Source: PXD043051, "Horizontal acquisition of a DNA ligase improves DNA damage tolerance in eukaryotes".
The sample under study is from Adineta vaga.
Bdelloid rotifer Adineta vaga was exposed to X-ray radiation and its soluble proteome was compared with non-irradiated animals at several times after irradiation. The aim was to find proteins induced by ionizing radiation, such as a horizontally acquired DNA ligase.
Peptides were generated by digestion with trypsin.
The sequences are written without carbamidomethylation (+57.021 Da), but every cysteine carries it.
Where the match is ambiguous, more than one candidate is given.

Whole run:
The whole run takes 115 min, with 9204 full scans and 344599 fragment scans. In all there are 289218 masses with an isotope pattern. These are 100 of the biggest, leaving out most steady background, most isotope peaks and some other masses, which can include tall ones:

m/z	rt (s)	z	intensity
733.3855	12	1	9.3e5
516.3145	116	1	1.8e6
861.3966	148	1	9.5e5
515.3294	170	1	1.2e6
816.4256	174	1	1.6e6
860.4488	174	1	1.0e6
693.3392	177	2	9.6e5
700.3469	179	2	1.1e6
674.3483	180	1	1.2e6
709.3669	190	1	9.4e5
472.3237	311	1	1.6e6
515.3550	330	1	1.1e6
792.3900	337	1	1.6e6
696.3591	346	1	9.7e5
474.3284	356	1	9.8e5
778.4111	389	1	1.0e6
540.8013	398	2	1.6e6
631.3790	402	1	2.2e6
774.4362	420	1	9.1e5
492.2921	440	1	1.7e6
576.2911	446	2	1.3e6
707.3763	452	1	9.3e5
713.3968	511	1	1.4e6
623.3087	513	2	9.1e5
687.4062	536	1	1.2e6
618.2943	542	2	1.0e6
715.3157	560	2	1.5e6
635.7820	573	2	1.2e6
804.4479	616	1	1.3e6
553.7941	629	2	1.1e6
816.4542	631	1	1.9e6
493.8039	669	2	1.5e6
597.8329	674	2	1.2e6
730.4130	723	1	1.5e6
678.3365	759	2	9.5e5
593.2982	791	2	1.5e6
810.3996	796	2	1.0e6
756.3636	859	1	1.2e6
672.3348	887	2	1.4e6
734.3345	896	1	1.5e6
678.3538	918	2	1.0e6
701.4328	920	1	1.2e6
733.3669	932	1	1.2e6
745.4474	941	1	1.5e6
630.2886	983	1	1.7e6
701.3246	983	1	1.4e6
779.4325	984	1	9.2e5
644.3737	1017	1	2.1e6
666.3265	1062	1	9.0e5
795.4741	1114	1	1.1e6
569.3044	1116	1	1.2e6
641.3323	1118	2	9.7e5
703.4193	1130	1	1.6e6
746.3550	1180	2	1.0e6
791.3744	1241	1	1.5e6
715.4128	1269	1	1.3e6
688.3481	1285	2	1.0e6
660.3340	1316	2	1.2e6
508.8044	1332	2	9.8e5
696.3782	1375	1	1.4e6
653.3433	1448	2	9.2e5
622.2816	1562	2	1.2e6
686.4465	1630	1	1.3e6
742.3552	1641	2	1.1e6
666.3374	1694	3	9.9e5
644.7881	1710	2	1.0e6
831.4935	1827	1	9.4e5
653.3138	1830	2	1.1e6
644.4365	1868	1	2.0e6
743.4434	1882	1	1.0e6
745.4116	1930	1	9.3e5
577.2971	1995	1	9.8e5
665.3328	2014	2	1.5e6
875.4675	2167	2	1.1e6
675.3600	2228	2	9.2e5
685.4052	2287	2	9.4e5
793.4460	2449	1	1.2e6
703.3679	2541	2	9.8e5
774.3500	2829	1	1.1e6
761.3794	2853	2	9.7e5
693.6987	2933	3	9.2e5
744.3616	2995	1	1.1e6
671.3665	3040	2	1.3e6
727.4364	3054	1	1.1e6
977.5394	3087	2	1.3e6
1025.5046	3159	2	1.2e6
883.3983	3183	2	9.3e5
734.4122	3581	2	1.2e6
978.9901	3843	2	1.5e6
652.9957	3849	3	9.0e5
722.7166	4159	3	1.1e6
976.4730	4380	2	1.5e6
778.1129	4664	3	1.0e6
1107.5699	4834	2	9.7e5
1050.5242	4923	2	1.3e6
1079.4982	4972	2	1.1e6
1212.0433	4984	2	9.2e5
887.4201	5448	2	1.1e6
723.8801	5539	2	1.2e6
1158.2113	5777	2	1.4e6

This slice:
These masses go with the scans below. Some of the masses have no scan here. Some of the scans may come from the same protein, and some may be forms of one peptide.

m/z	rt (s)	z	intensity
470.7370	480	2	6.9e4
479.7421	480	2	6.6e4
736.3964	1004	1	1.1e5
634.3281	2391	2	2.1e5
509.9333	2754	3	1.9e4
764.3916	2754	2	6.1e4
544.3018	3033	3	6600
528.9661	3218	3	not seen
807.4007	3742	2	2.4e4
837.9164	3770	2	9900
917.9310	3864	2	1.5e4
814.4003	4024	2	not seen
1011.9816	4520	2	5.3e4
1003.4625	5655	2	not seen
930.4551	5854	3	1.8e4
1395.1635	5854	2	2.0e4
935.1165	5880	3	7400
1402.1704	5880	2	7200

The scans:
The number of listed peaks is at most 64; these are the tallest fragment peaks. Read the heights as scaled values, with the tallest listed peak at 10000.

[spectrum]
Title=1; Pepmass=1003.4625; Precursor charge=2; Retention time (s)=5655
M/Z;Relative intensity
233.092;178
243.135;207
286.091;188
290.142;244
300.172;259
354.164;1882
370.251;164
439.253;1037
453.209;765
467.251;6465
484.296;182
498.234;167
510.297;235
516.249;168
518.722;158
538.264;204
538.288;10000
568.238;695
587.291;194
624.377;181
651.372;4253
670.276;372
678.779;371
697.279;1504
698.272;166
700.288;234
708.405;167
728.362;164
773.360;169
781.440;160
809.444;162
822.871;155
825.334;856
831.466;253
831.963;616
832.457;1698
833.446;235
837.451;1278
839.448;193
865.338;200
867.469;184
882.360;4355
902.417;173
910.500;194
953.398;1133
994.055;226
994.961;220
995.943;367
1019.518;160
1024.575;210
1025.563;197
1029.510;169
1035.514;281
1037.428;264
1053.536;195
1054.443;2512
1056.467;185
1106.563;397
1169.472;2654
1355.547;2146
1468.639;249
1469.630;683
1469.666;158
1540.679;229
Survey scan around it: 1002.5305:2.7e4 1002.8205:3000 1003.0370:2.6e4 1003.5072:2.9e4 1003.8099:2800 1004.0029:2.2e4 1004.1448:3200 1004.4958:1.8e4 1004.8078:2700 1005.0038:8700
Annotation: 290.14 [y2 +DR], 453.21 [y3 +Y], 568.24 [y4 +D], 697.28 [y5 +E], 825.33 [y6 +Q], 882.36 [y7 +G], 953.40 [y8 +A], 1054.44 [y9 +T], 1169.47 [y10 +D], 1355.55 [y11 +W], 1468.64 [y12 +L], 354.16 [b3 +[-17.0265]-QIE], 467.25 [b4 +L], 538.29 [b5 +A], 651.37 [b6 +L], 837.45 [b7 +W], 1053.54 [b9 +DT], 865.34 [y7-17], 1037.43 [y9-17], 518.72 [y9-18^2+], 1035.51 [b9-18], 1106.56 [b10-18], 439.25 [a4], 243.14 [internal-IE], 300.17 [internal-LW], 484.30 [internal-LALW], 516.25 [internal-LWDT]
Peptide candidates:
1. [-17.0265]-QIELALWDTAGQEDYDR: very high

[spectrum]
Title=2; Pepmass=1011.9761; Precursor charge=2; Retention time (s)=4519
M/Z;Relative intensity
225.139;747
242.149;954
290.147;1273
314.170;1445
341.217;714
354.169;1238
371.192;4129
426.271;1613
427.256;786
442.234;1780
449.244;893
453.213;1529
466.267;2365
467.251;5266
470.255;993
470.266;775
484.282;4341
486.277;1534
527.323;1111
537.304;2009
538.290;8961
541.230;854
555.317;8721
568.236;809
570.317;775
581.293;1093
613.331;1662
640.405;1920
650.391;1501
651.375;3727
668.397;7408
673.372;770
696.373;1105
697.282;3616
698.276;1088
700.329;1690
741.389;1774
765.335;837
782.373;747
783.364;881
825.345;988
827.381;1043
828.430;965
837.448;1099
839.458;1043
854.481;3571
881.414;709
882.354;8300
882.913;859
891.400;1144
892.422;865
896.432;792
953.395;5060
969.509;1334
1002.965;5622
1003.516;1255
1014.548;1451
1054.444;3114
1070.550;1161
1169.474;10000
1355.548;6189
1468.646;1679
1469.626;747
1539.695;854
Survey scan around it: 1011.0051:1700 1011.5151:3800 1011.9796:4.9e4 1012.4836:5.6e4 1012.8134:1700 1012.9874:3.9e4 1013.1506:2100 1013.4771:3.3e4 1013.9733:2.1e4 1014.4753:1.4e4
Compared with scan 1, the neutral mass is about 17.03 Da heavier. The peaks in common include scan 1's y5, y6, y7, y8, y9, y10, y11 and y12. Shifted by that mass: scan 1's b3 to 371.19, b4 to 484.28, b5 to 555.32, b6 to 668.40, b7 to 854.48.
Annotation: 290.15 [y2 +DR], 453.21 [y3 +Y], 568.24 [y4 +D], 697.28 [y5 +E], 825.35 [y6 +Q], 882.35 [y7 +G], 953.40 [y8 +A], 1054.44 [y9 +T], 1169.47 [y10 +D], 1355.55 [y11 +W], 1468.65 [y12 +L], 1539.70 [y13 +A], 891.40 [y15^2+ +EL], 242.15 [b2 +QI], 371.19 [b3 +E], 484.28 [b4 +L], 555.32 [b5 +A], 668.40 [b6 +L], 854.48 [b7 +W], 969.51 [b8 +D], 1070.55 [b9 +T], 354.17 [b3-17], 466.27 [b4-18], 467.25 [b4-17], 537.30 [b5-18], 538.29 [b5-17], 650.39 [b6-18], 651.38 [b6-17], 837.45 [b7-17], 527.32 [a5], 640.41 [a6], 1002.97 [precursor-18^2+], 314.17 [internal-ELA], 427.26 [internal-IELA]
Peptide candidates:
1. QIELALWDTAGQEDYDR: very high

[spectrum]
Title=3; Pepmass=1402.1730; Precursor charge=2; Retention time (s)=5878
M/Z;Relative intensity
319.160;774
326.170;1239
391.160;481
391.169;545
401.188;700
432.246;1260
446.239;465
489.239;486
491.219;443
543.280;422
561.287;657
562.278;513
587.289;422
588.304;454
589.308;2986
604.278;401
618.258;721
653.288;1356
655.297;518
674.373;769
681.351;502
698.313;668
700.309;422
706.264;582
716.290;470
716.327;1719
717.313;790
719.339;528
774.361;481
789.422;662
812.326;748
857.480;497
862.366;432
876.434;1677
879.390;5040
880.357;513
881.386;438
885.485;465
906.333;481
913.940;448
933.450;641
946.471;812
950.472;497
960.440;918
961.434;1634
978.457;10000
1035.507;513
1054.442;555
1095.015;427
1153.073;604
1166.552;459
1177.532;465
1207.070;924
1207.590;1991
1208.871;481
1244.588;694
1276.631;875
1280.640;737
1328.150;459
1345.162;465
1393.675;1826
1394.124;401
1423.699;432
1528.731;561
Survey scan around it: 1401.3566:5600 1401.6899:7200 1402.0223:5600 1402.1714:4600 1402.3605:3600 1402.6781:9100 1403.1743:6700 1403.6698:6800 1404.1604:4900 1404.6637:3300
Annotation: 319.16 [y3 +DGK], 432.25 [y4 +I], 561.29 [y5 +E], 674.37 [y6 +I], 876.43 [y8 +SD], 1528.73 [y13], 1280.64 [y22^2+], 391.16 [b3 +DQF], 716.33 [b6 +PEV], 879.39 [b7 +Y], 978.46 [b8 +V], 543.28 [y5-18], 1035.51 [y18-18^2+], 698.31 [b6-18], 862.37 [b7-17], 960.44 [b8-18], 961.43 [b8-17], 1393.68 [precursor-17^2+], 326.17 [internal-PEV], 489.24 [internal-PEVY], 588.30 [internal-PEVYV]
Peptide candidates:
1. DQFPEVYVPTVFENYVSDIEIDGK: high

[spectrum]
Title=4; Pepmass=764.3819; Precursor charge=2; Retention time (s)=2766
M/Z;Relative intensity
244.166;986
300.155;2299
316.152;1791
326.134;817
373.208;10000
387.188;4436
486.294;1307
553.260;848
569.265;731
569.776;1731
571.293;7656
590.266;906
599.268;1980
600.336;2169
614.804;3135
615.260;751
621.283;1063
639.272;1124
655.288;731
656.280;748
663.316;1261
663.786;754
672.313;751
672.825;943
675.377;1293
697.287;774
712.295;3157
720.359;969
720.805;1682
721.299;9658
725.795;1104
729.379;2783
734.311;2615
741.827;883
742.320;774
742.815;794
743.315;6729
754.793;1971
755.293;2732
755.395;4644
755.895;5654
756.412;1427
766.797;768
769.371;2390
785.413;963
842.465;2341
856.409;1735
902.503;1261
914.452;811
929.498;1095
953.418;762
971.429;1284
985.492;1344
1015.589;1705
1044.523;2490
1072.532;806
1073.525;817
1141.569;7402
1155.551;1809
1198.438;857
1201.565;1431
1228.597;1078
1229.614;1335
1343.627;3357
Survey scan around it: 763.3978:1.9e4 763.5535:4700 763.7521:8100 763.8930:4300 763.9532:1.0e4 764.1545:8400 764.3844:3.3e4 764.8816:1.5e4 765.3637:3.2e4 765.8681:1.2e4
Annotation: 373.21 [y3 +PEK], 486.29 [y4 +I], 600.34 [y5 +N], 729.38 [y6 +E], 842.47 [y7 +L], 929.50 [y8 +S], 1044.52 [y9 +D], 1141.57 [y10 +P], 571.29 [y10^2+], 1228.60 [y11 +S], 614.80 [y11^2+], 1343.63 [y12 +D], 672.31 [y12^2+], 300.16 [b3 +AID], 387.19 [b4 +S], 599.27 [b6 +PD], 1155.55 [b11], 663.32 [y12-18^2+], 720.36 [y13-17^2+], 316.15 [internal-IDS]
Peptide candidates:
1. AIDSPDSLENIPEK: very high

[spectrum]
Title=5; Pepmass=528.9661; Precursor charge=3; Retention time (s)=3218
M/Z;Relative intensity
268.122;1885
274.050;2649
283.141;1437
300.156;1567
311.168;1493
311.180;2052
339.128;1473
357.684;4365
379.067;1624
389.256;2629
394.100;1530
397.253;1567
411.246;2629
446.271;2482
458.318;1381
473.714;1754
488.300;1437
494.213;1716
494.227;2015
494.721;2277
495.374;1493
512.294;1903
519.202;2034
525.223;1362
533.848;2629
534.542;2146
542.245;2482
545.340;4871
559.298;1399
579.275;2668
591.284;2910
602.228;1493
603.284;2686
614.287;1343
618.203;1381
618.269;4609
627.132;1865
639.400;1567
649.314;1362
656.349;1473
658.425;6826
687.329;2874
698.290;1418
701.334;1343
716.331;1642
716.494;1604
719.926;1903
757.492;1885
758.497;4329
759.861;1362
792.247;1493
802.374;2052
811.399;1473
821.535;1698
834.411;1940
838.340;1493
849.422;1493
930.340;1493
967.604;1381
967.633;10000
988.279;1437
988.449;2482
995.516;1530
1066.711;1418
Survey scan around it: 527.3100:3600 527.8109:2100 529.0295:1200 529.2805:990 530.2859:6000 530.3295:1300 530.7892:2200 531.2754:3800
Annotation: 446.27 [y4], 545.34 [y5 +V], 658.43 [y6 +L], 757.49 [y7 +V], 967.63 [y9 +PI], 533.85 [y10^2+ +V], 639.40 [y12^2+ +PN], 519.20 [b4], 618.27 [b5 +V], 698.29 [b6-17]
Peptide candidates:
1. FCPNVPIVLVGNKK: very high

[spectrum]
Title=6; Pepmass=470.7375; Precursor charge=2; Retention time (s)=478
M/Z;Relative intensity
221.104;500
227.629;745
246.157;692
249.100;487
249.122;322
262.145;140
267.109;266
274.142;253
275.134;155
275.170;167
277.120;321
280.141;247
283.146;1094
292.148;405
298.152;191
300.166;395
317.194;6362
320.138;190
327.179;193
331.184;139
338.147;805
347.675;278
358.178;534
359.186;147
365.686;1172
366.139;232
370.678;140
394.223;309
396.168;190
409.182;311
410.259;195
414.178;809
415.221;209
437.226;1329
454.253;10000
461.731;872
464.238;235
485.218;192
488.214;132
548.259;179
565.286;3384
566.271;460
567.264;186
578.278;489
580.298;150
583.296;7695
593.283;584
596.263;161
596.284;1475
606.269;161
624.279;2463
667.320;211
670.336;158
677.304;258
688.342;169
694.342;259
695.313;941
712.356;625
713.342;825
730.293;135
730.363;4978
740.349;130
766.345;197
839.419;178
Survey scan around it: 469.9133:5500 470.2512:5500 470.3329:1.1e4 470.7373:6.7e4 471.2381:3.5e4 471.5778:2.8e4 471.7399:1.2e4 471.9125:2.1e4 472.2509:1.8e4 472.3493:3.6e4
Annotation: 246.16 [y2 +AR], 317.19 [y3 +A], 454.25 [y4 +H], 227.63 [y4^2+], 583.30 [y5 +E], 292.15 [y5^2+], 730.36 [y6 +F], 365.69 [y6^2+], 415.22 [y7^2+ +V], 358.18 [b3 +[-18.0106]-EVF], 624.28 [b5 +EH], 695.31 [b6 +A], 766.35 [b7 +A], 300.17 [y3-17], 437.23 [y4-17], 565.29 [y5-18], 566.27 [y5-17], 283.15 [y5-18^2+], 712.36 [y6-18], 713.34 [y6-17], 606.27 [b5-18], 677.30 [b6-18], 596.28 [a5], 667.32 [a6], 461.73 [precursor-18^2+], 249.10 [internal-EH-18], 249.12 [internal-FE-28], 267.11 [internal-EH], 277.12 [internal-FE], 280.14 [internal-HAA], 320.14 [internal-EHA-18], 338.15 [internal-EHA], 396.17 [internal-FEH-18], 409.18 [internal-EHAA], 414.18 [internal-FEH], 485.22 [internal-FEHA]
Peptide candidates:
1. [-18.0106]-EVFEHAAR: high

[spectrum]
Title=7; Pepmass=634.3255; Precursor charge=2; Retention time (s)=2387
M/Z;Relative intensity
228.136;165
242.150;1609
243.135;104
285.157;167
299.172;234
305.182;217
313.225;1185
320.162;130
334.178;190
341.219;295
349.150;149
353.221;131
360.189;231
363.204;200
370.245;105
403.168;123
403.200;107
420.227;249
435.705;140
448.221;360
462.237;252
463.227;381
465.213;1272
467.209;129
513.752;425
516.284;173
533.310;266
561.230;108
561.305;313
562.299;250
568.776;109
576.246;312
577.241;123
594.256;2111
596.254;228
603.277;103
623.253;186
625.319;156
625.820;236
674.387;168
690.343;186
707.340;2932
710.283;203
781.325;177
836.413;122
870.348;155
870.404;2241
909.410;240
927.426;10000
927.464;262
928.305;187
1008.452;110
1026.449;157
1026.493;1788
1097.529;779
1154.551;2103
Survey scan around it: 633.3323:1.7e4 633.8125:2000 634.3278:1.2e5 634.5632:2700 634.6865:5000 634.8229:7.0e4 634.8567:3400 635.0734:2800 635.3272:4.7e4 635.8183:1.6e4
Annotation: 305.18 [y3 +SAK], 465.21 [y4 +C], 594.26 [y5 +E], 707.34 [y6 +L], 870.40 [y7 +Y], 435.71 [y7^2+], 927.43 [y8 +G], 1026.49 [y9 +V], 513.75 [y9^2+], 1097.53 [y10 +A], 1154.55 [y11 +G], 242.15 [b3 +IGA], 341.22 [b4 +V], 561.31 [b6 +GY], 674.39 [b7 +L], 576.25 [y5-18], 909.41 [y8-18], 568.78 [y11-18^2+], 313.23 [a4], 533.31 [a6], 625.32 [precursor-18^2+], 228.14 [internal-GAV], 243.14 [internal-LE], 285.16 [internal-GAVG], 320.16 [internal-VGY], 334.18 [internal-GYL], 403.17 [internal-LEC], 625.82 [precursor-18^2+ isotope]
Peptide candidates:
1. IGAVGYLECSAK: very high

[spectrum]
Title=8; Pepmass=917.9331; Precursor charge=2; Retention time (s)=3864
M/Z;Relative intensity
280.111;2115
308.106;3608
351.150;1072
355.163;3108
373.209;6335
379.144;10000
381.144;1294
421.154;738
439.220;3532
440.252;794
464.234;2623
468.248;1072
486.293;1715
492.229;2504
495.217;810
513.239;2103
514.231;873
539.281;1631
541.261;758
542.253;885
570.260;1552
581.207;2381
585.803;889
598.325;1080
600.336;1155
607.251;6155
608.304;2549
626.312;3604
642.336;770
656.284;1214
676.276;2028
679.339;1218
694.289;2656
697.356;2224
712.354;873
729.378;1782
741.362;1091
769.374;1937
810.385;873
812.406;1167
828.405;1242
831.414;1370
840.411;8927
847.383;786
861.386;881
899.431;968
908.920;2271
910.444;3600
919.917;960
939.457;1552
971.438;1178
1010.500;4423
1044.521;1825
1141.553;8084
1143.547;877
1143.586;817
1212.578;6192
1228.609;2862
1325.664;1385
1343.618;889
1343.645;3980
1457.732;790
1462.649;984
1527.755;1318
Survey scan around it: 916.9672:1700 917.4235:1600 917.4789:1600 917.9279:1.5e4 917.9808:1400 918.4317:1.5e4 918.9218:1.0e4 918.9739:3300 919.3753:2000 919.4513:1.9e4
Against scan 4, the neutral mass is about 307.10 Da heavier. The peaks in common include scan 4's y3, y4, y5, y6, y9, y11 and y12. Shifted by that mass: scan 4's b3 to 607.25 (b5 here), b4 to 694.29 (b6 here), b11 to 1462.65 (b13 here).
Annotation: 373.21 [y3 +PEK], 486.29 [y4 +I], 600.34 [y5 +N], 729.38 [y6 +E], 1044.52 [y9 +DSL], 1228.61 [y11 +SP], 1343.65 [y12 +D], 1527.76 [y14 +AI], 308.11 [b2 +CF], 379.14 [b3 +A], 492.23 [b4 +I], 607.25 [b5 +D], 694.29 [b6 +S], 1462.65 [b13], 712.35 [y6-17], 676.28 [b6-18], 280.11 [a2], 351.15 [a3], 464.23 [a4], 908.92 [precursor-18^2+], 656.28 [internal-PDSLEN]
Peptide candidates:
1. CFAIDSPDSLENIPEK: very high

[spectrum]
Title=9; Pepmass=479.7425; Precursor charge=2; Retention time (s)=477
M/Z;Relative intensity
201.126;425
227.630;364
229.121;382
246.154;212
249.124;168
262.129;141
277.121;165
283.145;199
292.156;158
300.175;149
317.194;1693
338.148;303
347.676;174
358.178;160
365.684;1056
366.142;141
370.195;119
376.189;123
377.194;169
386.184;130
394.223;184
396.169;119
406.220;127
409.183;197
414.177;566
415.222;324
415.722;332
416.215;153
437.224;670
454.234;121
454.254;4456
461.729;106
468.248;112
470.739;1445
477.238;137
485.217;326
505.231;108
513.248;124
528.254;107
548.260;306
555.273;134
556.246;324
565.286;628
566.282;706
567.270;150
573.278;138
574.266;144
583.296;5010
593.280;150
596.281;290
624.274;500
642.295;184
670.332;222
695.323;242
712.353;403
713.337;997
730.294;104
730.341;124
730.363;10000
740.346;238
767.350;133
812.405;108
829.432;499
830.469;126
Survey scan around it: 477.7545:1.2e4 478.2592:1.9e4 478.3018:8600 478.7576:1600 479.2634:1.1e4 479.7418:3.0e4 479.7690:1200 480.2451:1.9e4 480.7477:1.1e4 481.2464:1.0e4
Compared with scan 6, this peptide measures about 18.01 Da heavier. The peaks in common include that scan's y3, y4, y4^2+, y5, y5^2+, y6, y6^2+ and y7^2+. Shifted by that mass: scan 6's b3 to 376.19, b5 to 642.30, b6 to 713.34.
Annotation: 246.15 [y2 +AR], 317.19 [y3 +A], 454.25 [y4 +H], 227.63 [y4^2+], 583.30 [y5 +E], 292.16 [y5^2+], 730.36 [y6 +F], 365.68 [y6^2+], 829.43 [y7 +V], 415.22 [y7^2+], 229.12 [b2 +EV], 376.19 [b3 +F], 505.23 [b4 +E], 642.30 [b5 +H], 713.34 [b6 +A], 437.22 [y4-17], 565.29 [y5-18], 283.15 [y5-18^2+], 712.35 [y6-18], 812.41 [y7-17], 406.22 [y7-18^2+], 358.18 [b3-18], 624.27 [b5-18], 695.32 [b6-18], 201.13 [a2], 477.24 [a4], 470.74 [precursor-18^2+], 249.12 [internal-FE-28], 277.12 [internal-FE], 338.15 [internal-EHA], 396.17 [internal-FEH-18], 409.18 [internal-EHAA], 414.18 [internal-FEH], 485.22 [internal-FEHA], 513.25 [internal-VFEH], 415.72 [y7^2+ isotope]
Peptide candidates:
1. EVFEHAAR: very high

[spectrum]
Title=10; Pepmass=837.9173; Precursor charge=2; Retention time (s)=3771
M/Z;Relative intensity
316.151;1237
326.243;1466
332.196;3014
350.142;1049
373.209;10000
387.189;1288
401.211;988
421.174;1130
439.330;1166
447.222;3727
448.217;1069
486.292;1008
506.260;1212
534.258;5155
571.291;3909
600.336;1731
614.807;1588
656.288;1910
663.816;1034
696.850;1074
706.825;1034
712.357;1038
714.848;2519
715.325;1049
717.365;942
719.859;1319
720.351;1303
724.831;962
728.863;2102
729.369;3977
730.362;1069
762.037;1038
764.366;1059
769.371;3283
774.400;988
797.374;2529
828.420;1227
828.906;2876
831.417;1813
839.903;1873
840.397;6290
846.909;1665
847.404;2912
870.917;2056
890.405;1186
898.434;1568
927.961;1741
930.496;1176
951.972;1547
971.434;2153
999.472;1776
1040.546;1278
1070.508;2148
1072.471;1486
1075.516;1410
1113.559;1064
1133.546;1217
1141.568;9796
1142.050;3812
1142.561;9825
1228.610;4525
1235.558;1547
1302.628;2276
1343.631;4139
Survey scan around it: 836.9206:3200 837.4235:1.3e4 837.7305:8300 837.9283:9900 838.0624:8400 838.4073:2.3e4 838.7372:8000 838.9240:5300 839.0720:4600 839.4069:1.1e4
Compared with scan 4, the neutral mass is about 147.07 Da heavier. Shared peaks include scan 4's y4, y5, y6, y10, y10^2+, y11, y11^2+ and y12. Shifted by that mass: that scan's b3 to 447.22 (b4 here), b4 to 534.26 (b5 here), b11 to 1302.63 (b12 here).
Annotation: 373.21 [y3 +PEK], 486.29 [y4 +I], 600.34 [y5 +N], 729.37 [y6 +E], 1141.57 [y10], 571.29 [y10^2+], 1228.61 [y11 +S], 614.81 [y11^2+], 1343.63 [y12 +D], 728.86 [y13^2+ +I], 764.37 [y14^2+ +A], 332.20 [b3 +FAI], 447.22 [b4 +D], 534.26 [b5 +S], 1075.52 [b10], 1302.63 [b12 +NI], 712.36 [y6-17], 663.82 [y12-17^2+], 719.86 [y13-18^2+], 720.35 [y13-17^2+], 506.26 [a5], 828.91 [precursor-18^2+], 316.15 [internal-IDS], 387.19 [internal-AIDS], 656.29 [internal-PDSLEN]
Peptide candidates:
1. FAIDSPDSLENIPEK: very high

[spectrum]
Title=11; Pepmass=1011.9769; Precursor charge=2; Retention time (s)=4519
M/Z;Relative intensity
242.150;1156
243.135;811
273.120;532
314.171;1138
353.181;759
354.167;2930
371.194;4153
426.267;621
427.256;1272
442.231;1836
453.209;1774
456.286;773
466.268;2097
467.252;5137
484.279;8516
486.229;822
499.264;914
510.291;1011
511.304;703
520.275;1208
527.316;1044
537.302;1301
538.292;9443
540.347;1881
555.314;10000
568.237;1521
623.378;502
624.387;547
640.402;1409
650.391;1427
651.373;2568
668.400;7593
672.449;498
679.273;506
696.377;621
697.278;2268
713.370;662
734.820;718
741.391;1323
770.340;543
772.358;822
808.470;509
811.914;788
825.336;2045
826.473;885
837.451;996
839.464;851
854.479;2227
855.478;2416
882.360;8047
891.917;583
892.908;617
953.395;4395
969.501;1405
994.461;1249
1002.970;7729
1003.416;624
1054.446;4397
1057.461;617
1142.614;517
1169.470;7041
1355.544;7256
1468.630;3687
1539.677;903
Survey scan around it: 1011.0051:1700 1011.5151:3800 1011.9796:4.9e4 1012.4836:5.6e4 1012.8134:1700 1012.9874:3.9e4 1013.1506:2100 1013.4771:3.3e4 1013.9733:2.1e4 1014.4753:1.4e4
The same precursor as scan 2 and at about the same time. Shared peaks include that scan's y6, y7, y8, y9, y10, y11, y12 and y13.
Annotation: 453.21 [y3 +YDR], 568.24 [y4 +D], 697.28 [y5 +E], 825.34 [y6 +Q], 882.36 [y7 +G], 953.40 [y8 +A], 1054.45 [y9 +T], 1169.47 [y10 +D], 1355.54 [y11 +W], 1468.63 [y12 +L], 734.82 [y12^2+], 1539.68 [y13 +A], 770.34 [y13^2+], 242.15 [b2 +QI], 371.19 [b3 +E], 484.28 [b4 +L], 555.31 [b5 +A], 668.40 [b6 +L], 854.48 [b7 +W], 969.50 [b8 +D], 273.12 [y2-17], 679.27 [y5-18], 353.18 [b3-18], 354.17 [b3-17], 466.27 [b4-18], 467.25 [b4-17], 537.30 [b5-18], 538.29 [b5-17], 650.39 [b6-18], 651.37 [b6-17], 837.45 [b7-17], 527.32 [a5], 640.40 [a6], 1002.97 [precursor-18^2+], 243.14 [internal-IE], 314.17 [internal-ELA], 427.26 [internal-IELA], 855.48 [b7 isotope]
Peptide candidates:
1. QIELALWDTAGQEDYDR: very high

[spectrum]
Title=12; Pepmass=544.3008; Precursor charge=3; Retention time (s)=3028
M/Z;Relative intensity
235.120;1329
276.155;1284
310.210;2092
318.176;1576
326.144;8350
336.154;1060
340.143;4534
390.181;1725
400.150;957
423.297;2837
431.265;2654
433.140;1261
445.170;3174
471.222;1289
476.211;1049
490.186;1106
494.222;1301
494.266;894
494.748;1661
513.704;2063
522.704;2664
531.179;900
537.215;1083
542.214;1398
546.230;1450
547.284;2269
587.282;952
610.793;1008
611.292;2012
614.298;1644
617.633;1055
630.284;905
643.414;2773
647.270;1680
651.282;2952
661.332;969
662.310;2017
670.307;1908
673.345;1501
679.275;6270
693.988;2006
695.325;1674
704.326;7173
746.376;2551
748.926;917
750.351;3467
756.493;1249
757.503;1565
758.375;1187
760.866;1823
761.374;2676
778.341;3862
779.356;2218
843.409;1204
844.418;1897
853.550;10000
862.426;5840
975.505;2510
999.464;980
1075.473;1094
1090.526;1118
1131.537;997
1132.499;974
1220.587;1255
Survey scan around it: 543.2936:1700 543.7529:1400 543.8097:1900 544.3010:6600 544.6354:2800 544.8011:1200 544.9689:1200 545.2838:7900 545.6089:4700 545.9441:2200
Annotation: 318.18 [y3 +GNK], 431.27 [y4 +I], 643.41 [y6 +VL], 756.49 [y7 +I], 853.55 [y8 +P], 445.17 [b3 +HFC], 542.21 [b4 +P], 679.28 [b5 +H], 340.14 [b5^2+], 778.34 [b6 +V], 494.75 [b8^2+ +PI], 651.28 [a5], 750.35 [a6], 310.21 [internal-VPI], 423.30 [internal-PIVL]
Peptide candidates:
1. HFCPHVPIVLIGNK: very high

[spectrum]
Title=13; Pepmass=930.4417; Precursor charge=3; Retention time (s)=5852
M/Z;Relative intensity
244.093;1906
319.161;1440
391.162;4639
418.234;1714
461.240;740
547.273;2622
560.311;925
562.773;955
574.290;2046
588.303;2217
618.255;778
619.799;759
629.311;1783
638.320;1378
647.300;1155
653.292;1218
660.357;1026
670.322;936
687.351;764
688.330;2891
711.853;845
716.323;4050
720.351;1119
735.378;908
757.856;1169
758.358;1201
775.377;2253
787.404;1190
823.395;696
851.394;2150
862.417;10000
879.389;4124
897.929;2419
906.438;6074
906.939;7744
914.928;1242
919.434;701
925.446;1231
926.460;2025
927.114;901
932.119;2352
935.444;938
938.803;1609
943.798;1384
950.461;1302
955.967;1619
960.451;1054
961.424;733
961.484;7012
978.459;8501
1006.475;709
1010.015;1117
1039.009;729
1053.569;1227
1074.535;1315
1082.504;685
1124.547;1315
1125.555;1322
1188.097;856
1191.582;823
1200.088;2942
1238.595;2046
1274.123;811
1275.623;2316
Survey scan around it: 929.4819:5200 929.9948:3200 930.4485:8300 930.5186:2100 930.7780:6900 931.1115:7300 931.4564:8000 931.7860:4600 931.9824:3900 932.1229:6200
Annotation: 319.16 [y3 +DGK], 418.23 [y4 +V], 547.27 [y5 +E], 660.36 [y6 +I], 775.38 [y7 +D], 862.42 [y8 +S], 961.48 [y9 +V], 1124.55 [y10 +Y], 562.77 [y10^2+], 1238.60 [y11 +N], 619.80 [y11^2+], 757.86 [y13^2+ +FE], 906.44 [y16^2+ +PTV], 955.97 [y17^2+ +V], 1200.09 [y21^2+], 244.09 [b2 +DQ], 391.16 [b3 +F], 716.32 [b6 +PEV], 879.39 [b7 +Y], 978.46 [b8 +V], 1275.62 [b11 +PTV], 758.36 [y7-17], 897.93 [y16-17^2+], 1191.58 [y21-17^2+], 960.45 [b8-18], 961.42 [b8-17], 688.33 [a6], 851.39 [a7], 950.46 [a8], 461.24 [internal-YVPT], 574.29 [internal-PTVFE], 588.30 [internal-PEVYV], 906.94 [y16^2+ isotope], 1125.56 [y10 isotope]
Peptide candidates:
1. DQFPEVYVPTVFENYVSDIEVDGK: very high

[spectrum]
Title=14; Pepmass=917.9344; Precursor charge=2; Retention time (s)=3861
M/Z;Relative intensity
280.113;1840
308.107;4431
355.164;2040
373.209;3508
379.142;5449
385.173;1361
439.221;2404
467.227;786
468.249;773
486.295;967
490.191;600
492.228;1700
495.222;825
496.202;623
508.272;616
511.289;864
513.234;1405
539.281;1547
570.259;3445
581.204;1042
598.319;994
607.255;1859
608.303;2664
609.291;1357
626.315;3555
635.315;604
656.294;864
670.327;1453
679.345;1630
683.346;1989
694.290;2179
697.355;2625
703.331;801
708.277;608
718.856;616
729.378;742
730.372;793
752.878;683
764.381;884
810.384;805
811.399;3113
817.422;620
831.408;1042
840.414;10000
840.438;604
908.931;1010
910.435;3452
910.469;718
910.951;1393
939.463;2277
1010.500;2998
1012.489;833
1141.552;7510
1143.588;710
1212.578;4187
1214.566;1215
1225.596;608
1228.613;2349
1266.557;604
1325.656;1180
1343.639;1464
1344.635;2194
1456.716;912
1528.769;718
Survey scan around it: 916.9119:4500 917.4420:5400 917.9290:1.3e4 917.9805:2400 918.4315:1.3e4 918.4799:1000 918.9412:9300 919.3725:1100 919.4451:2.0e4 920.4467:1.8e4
Same precursor as scan 8 and at about the same time. Recurring here: that scan's b4, b5, b6, y3, y4, y6, y11 and y12.
Annotation: 373.21 [y3 +PEK], 486.30 [y4 +I], 729.38 [y6 +EN], 1228.61 [y11], 1343.64 [y12 +D], 1456.72 [y13 +I], 764.38 [y14^2+ +A], 308.11 [b2 +CF], 379.14 [b3 +A], 492.23 [b4 +I], 607.26 [b5 +D], 694.29 [b6 +S], 280.11 [a2], 908.93 [precursor-18^2+], 656.29 [internal-PDSLEN], 1344.64 [y12 isotope]
Peptide candidates:
1. CFAIDSPDSLENIPEK: very high

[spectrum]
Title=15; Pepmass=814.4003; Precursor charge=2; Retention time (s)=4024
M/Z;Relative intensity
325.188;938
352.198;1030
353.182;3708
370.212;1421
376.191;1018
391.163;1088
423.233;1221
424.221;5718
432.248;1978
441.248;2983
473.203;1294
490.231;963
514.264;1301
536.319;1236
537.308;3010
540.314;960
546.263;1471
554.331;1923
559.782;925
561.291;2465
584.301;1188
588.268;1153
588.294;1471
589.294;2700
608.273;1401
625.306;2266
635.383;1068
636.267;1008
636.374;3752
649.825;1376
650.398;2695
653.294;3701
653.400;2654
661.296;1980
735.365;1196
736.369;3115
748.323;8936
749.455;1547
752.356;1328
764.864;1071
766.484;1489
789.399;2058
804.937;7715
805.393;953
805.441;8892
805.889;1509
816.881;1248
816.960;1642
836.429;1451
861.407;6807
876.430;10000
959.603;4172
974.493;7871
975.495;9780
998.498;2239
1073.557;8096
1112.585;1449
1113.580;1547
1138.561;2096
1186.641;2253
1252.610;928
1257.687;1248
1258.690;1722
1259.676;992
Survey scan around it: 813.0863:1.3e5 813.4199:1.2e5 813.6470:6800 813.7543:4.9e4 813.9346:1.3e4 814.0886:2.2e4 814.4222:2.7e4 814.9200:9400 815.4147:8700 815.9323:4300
Relative to scan 3, this peptide measures about 1175.55 Da lighter. The peaks in common include scan 3's y4, y5 and y8.
Annotation: 432.25 [y4], 561.29 [y5 +E], 789.40 [y7 +DI], 876.43 [y8 +S], 975.50 [y9 +V], 1138.56 [y10 +Y], 1252.61 [y11 +N], 764.86 [y13^2+ +FE], 376.19 [b3 +VFE], 490.23 [b4 +N], 653.29 [b5 +Y], 752.36 [b6 +V], 473.20 [b4-17], 636.27 [b5-17], 805.39 [precursor-18^2+], 805.89 [precursor-17^2+], 391.16 [internal-FEN]
Peptide candidates:
1. VFENYVSDIEIDGK: very high

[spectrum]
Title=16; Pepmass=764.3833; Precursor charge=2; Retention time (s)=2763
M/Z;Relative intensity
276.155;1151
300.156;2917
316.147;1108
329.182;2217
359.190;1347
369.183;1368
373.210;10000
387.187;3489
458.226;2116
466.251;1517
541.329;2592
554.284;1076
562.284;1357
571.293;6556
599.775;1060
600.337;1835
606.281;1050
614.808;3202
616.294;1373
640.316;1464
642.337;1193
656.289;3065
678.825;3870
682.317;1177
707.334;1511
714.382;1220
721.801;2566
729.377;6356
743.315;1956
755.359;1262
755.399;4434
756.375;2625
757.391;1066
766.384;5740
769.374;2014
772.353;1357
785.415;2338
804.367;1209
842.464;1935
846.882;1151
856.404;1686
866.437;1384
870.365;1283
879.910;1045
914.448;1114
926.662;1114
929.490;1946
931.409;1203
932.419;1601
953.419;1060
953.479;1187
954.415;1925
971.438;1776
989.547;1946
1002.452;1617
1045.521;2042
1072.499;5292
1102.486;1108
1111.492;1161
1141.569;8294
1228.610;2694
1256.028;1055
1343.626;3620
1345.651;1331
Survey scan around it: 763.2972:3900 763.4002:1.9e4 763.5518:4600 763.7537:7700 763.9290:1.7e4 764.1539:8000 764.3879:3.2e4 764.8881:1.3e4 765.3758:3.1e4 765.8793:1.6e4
Same precursor as scan 4 and at about the same time. Recurring here: that scan's y6, y7, y8, y10, y10^2+, y11, y11^2+ and y12.
Annotation: 276.16 [y2 +EK], 373.21 [y3 +P], 600.34 [y5 +NI], 729.38 [y6 +E], 842.46 [y7 +L], 929.49 [y8 +S], 1141.57 [y10 +PD], 571.29 [y10^2+], 1228.61 [y11 +S], 614.81 [y11^2+], 1343.63 [y12 +D], 300.16 [b3 +AID], 387.19 [b4 +S], 562.28 [y10-18^2+], 369.18 [b4-18], 656.29 [internal-PDSLEN]
Peptide candidates:
1. AIDSPDSLENIPEK: very high

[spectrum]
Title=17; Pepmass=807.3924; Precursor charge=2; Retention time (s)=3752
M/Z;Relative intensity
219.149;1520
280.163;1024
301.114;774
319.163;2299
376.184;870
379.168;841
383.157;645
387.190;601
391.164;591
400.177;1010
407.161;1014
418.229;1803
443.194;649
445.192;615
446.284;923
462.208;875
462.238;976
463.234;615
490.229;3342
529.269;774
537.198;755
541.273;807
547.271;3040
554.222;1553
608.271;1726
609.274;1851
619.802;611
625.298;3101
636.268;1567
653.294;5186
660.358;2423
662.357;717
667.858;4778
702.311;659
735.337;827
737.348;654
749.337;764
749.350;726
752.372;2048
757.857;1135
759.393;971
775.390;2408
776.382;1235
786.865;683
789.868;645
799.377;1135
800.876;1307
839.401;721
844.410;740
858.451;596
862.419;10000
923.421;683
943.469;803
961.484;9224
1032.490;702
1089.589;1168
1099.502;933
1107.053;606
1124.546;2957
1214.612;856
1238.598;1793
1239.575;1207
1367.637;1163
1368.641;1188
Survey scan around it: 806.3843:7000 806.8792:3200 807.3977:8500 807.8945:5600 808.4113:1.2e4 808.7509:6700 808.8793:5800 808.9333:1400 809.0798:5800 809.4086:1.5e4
Relative to scan 13, the neutral mass is about 1175.53 Da lighter. Shared peaks include that scan's y6, y7, y8, y9, y10, y11, y11^2+ and y13^2+.
Annotation: 319.16 [y3 +DGK], 418.23 [y4 +V], 547.27 [y5 +E], 660.36 [y6 +I], 775.39 [y7 +D], 862.42 [y8 +S], 961.48 [y9 +V], 1124.55 [y10 +Y], 1238.60 [y11 +N], 619.80 [y11^2+], 1367.64 [y12 +E], 757.86 [y13^2+ +F], 376.18 [b3 +VFE], 490.23 [b4 +N], 653.29 [b5 +Y], 752.37 [b6 +V], 839.40 [b7 +S], 529.27 [y5-18], 844.41 [y8-18], 943.47 [y9-18], 749.34 [y13-17^2+], 636.27 [b5-17], 735.34 [b6-17], 219.15 [a2], 462.24 [a4], 625.30 [a5], 391.16 [internal-FEN], 407.16 [internal-ENY], 445.19 [internal-SDIE], 554.22 [internal-FENY], 1368.64 [y12 isotope]
Peptide candidates:
1. VFENYVSDIEVDGK: very high

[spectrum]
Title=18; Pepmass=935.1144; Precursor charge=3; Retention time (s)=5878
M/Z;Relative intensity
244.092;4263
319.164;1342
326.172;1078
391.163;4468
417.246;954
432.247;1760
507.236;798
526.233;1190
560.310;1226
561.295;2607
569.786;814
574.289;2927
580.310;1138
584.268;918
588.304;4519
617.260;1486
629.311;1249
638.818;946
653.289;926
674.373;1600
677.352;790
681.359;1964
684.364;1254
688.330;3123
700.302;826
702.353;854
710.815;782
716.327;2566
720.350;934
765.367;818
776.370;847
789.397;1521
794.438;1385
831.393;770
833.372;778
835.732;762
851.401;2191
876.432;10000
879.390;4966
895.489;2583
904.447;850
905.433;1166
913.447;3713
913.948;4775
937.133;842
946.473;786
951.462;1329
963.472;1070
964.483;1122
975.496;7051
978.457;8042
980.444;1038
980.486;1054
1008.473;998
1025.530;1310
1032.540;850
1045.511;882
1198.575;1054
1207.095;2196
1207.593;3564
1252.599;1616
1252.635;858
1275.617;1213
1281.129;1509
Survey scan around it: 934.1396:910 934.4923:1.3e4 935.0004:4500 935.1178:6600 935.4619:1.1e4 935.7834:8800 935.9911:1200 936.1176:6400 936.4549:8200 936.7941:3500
Same neutral mass as scan 3, in a different charge state and at about the same time. Recurring here: that scan's b6, b7, b8, y3, y4, y5, y6 and y8.
Annotation: 319.16 [y3 +DGK], 432.25 [y4 +I], 561.30 [y5 +E], 674.37 [y6 +I], 789.40 [y7 +D], 876.43 [y8 +S], 975.50 [y9 +V], 569.79 [y10^2+ +Y], 1252.60 [y11 +N], 913.45 [y16^2+], 1207.10 [y21^2+], 244.09 [b2 +DQ], 391.16 [b3 +F], 617.26 [b5 +PE], 716.33 [b6 +V], 879.39 [b7 +Y], 978.46 [b8 +V], 1275.62 [b11 +PTV], 904.45 [y16-18^2+], 1198.58 [y21-17^2+], 688.33 [a6], 326.17 [internal-PEV], 574.29 [internal-PTVFE], 588.30 [internal-PEVYV], 913.95 [y16^2+ isotope], 1207.59 [y21^2+ isotope]
Peptide candidates:
1. DQFPEVYVPTVFENYVSDIEIDGK: very high

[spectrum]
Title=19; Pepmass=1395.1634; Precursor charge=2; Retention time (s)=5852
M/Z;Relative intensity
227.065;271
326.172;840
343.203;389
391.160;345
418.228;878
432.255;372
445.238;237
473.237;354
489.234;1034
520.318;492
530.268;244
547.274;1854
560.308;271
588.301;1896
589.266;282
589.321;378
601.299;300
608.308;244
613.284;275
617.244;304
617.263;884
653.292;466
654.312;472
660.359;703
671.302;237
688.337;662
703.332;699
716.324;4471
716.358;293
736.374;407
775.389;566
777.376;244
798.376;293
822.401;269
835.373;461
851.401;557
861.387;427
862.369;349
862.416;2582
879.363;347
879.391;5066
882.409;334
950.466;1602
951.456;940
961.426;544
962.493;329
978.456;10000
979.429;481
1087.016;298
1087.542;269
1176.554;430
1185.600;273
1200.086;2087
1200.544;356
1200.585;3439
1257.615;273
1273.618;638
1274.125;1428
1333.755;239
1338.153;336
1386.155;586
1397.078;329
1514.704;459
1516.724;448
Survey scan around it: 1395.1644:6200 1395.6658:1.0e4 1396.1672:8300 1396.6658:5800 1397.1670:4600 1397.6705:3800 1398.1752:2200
The same neutral mass as scan 13, at another charge and at about the same time. The peaks in common include scan 13's b7, b8, y4, y5, y6, y7, y8 and y21^2+.
Annotation: 418.23 [y4], 547.27 [y5 +E], 660.36 [y6 +I], 775.39 [y7 +D], 862.42 [y8 +S], 1514.70 [y13], 1200.09 [y21^2+], 1273.62 [y22^2+ +F], 391.16 [b3 +DQF], 617.26 [b5 +PE], 716.32 [b6 +V], 879.39 [b7 +Y], 978.46 [b8 +V], 1176.55 [b10 +PT], 798.38 [y14-18^2+], 227.07 [b2-17], 861.39 [b7-18], 862.37 [b7-17], 961.43 [b8-17], 1257.62 [b11-18], 589.27 [a5], 950.47 [a8], 1386.16 [precursor-18^2+], 326.17 [internal-PEV], 473.24 [internal-FPEV], 489.23 [internal-PEVY], 588.30 [internal-PEVYV], 1200.59 [y21^2+ isotope], 1274.13 [y22^2+ isotope]
Peptide candidates:
1. DQFPEVYVPTVFENYVSDIEVDGK: very high

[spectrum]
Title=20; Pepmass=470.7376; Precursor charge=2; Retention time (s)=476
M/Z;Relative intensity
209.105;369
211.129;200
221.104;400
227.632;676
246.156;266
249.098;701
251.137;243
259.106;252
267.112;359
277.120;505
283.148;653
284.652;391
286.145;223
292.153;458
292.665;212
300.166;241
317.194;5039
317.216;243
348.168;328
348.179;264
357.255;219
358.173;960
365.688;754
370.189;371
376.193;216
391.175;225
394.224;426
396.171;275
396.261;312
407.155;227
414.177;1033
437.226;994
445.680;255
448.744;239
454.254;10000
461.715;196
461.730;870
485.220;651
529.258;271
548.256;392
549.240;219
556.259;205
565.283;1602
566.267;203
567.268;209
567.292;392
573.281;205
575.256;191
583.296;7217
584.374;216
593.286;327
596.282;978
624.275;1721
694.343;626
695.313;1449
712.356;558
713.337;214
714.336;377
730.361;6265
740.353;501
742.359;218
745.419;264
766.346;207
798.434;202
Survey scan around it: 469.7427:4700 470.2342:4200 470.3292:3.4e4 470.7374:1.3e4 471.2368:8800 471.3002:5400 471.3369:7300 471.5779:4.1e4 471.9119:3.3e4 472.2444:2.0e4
The same precursor as scan 6 and at about the same time. Shared peaks include that scan's y2, y3, y4, y4^2+, y5, y5^2+, y6 and y6^2+.
Annotation: 246.16 [y2 +AR], 317.19 [y3 +A], 454.25 [y4 +H], 227.63 [y4^2+], 583.30 [y5 +E], 292.15 [y5^2+], 730.36 [y6 +F], 365.69 [y6^2+], 358.17 [b3 +[-18.0106]-EVF], 624.28 [b5 +EH], 695.31 [b6 +A], 766.35 [b7 +A], 300.17 [y3-17], 437.23 [y4-17], 565.28 [y5-18], 566.27 [y5-17], 283.15 [y5-18^2+], 712.36 [y6-18], 713.34 [y6-17], 596.28 [a5], 461.73 [precursor-18^2+], 209.11 [internal-HA], 259.11 [internal-FE-18], 277.12 [internal-FE], 414.18 [internal-FEH]
Peptide candidates:
1. [-18.0106]-EVFEHAAR: moderate

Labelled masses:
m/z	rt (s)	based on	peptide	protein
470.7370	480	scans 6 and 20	[-18.0106]-EVFEHAAR	Uncharacterized protein (A0A814SET2)
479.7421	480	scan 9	EVFEHAAR	Uncharacterized protein (A0A814SET2)
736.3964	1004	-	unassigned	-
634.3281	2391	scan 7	IGAVGYLECSAK	Uncharacterized protein (A0A814SET2)
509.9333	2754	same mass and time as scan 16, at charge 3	AIDSPDSLENIPEK	Uncharacterized protein (A0A814SET2)
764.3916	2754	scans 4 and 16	AIDSPDSLENIPEK	Uncharacterized protein (A0A814SET2)
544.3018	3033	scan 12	HFCPHVPIVLIGNK	a variant or close relative of Uncharacterized protein (A0A814SET2)
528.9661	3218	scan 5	FCPNVPIVLVGNKK	Uncharacterized protein (A0A814SET2)
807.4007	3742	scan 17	VFENYVSDIEVDGK	Uncharacterized protein (A0A814SET2)
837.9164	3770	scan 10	FAIDSPDSLENIPEK	Uncharacterized protein (A0A814SET2)
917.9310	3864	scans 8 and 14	CFAIDSPDSLENIPEK	Uncharacterized protein (A0A814SET2)
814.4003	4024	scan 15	VFENYVSDIEIDGK	a variant or close relative of Uncharacterized protein (A0A814SET2)
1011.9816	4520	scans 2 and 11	QIELALWDTAGQEDYDR	a variant or close relative of Uncharacterized protein (A0A814SET2)
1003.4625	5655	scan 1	[-17.0265]-QIELALWDTAGQEDYDR	a variant or close relative of Uncharacterized protein (A0A814SET2)
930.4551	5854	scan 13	DQFPEVYVPTVFENYVSDIEVDGK	Uncharacterized protein (A0A814SET2)
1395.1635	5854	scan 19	DQFPEVYVPTVFENYVSDIEVDGK	Uncharacterized protein (A0A814SET2)
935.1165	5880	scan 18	DQFPEVYVPTVFENYVSDIEIDGK	a variant or close relative of Uncharacterized protein (A0A814SET2)
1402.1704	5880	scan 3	DQFPEVYVPTVFENYVSDIEIDGK	a variant or close relative of Uncharacterized protein (A0A814SET2)

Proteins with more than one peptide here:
- Scans 1, 2, 3, 4, 5, 6, 7, 8, 9, 10, 11, 12, 13, 14, 15, 16, 17, 18 and 19: 12 peptides of Uncharacterized protein (EDS130_LOCUS22381, A0A814SET2, Adineta ricciae) or of its close relatives. Scan 20 may belong here too.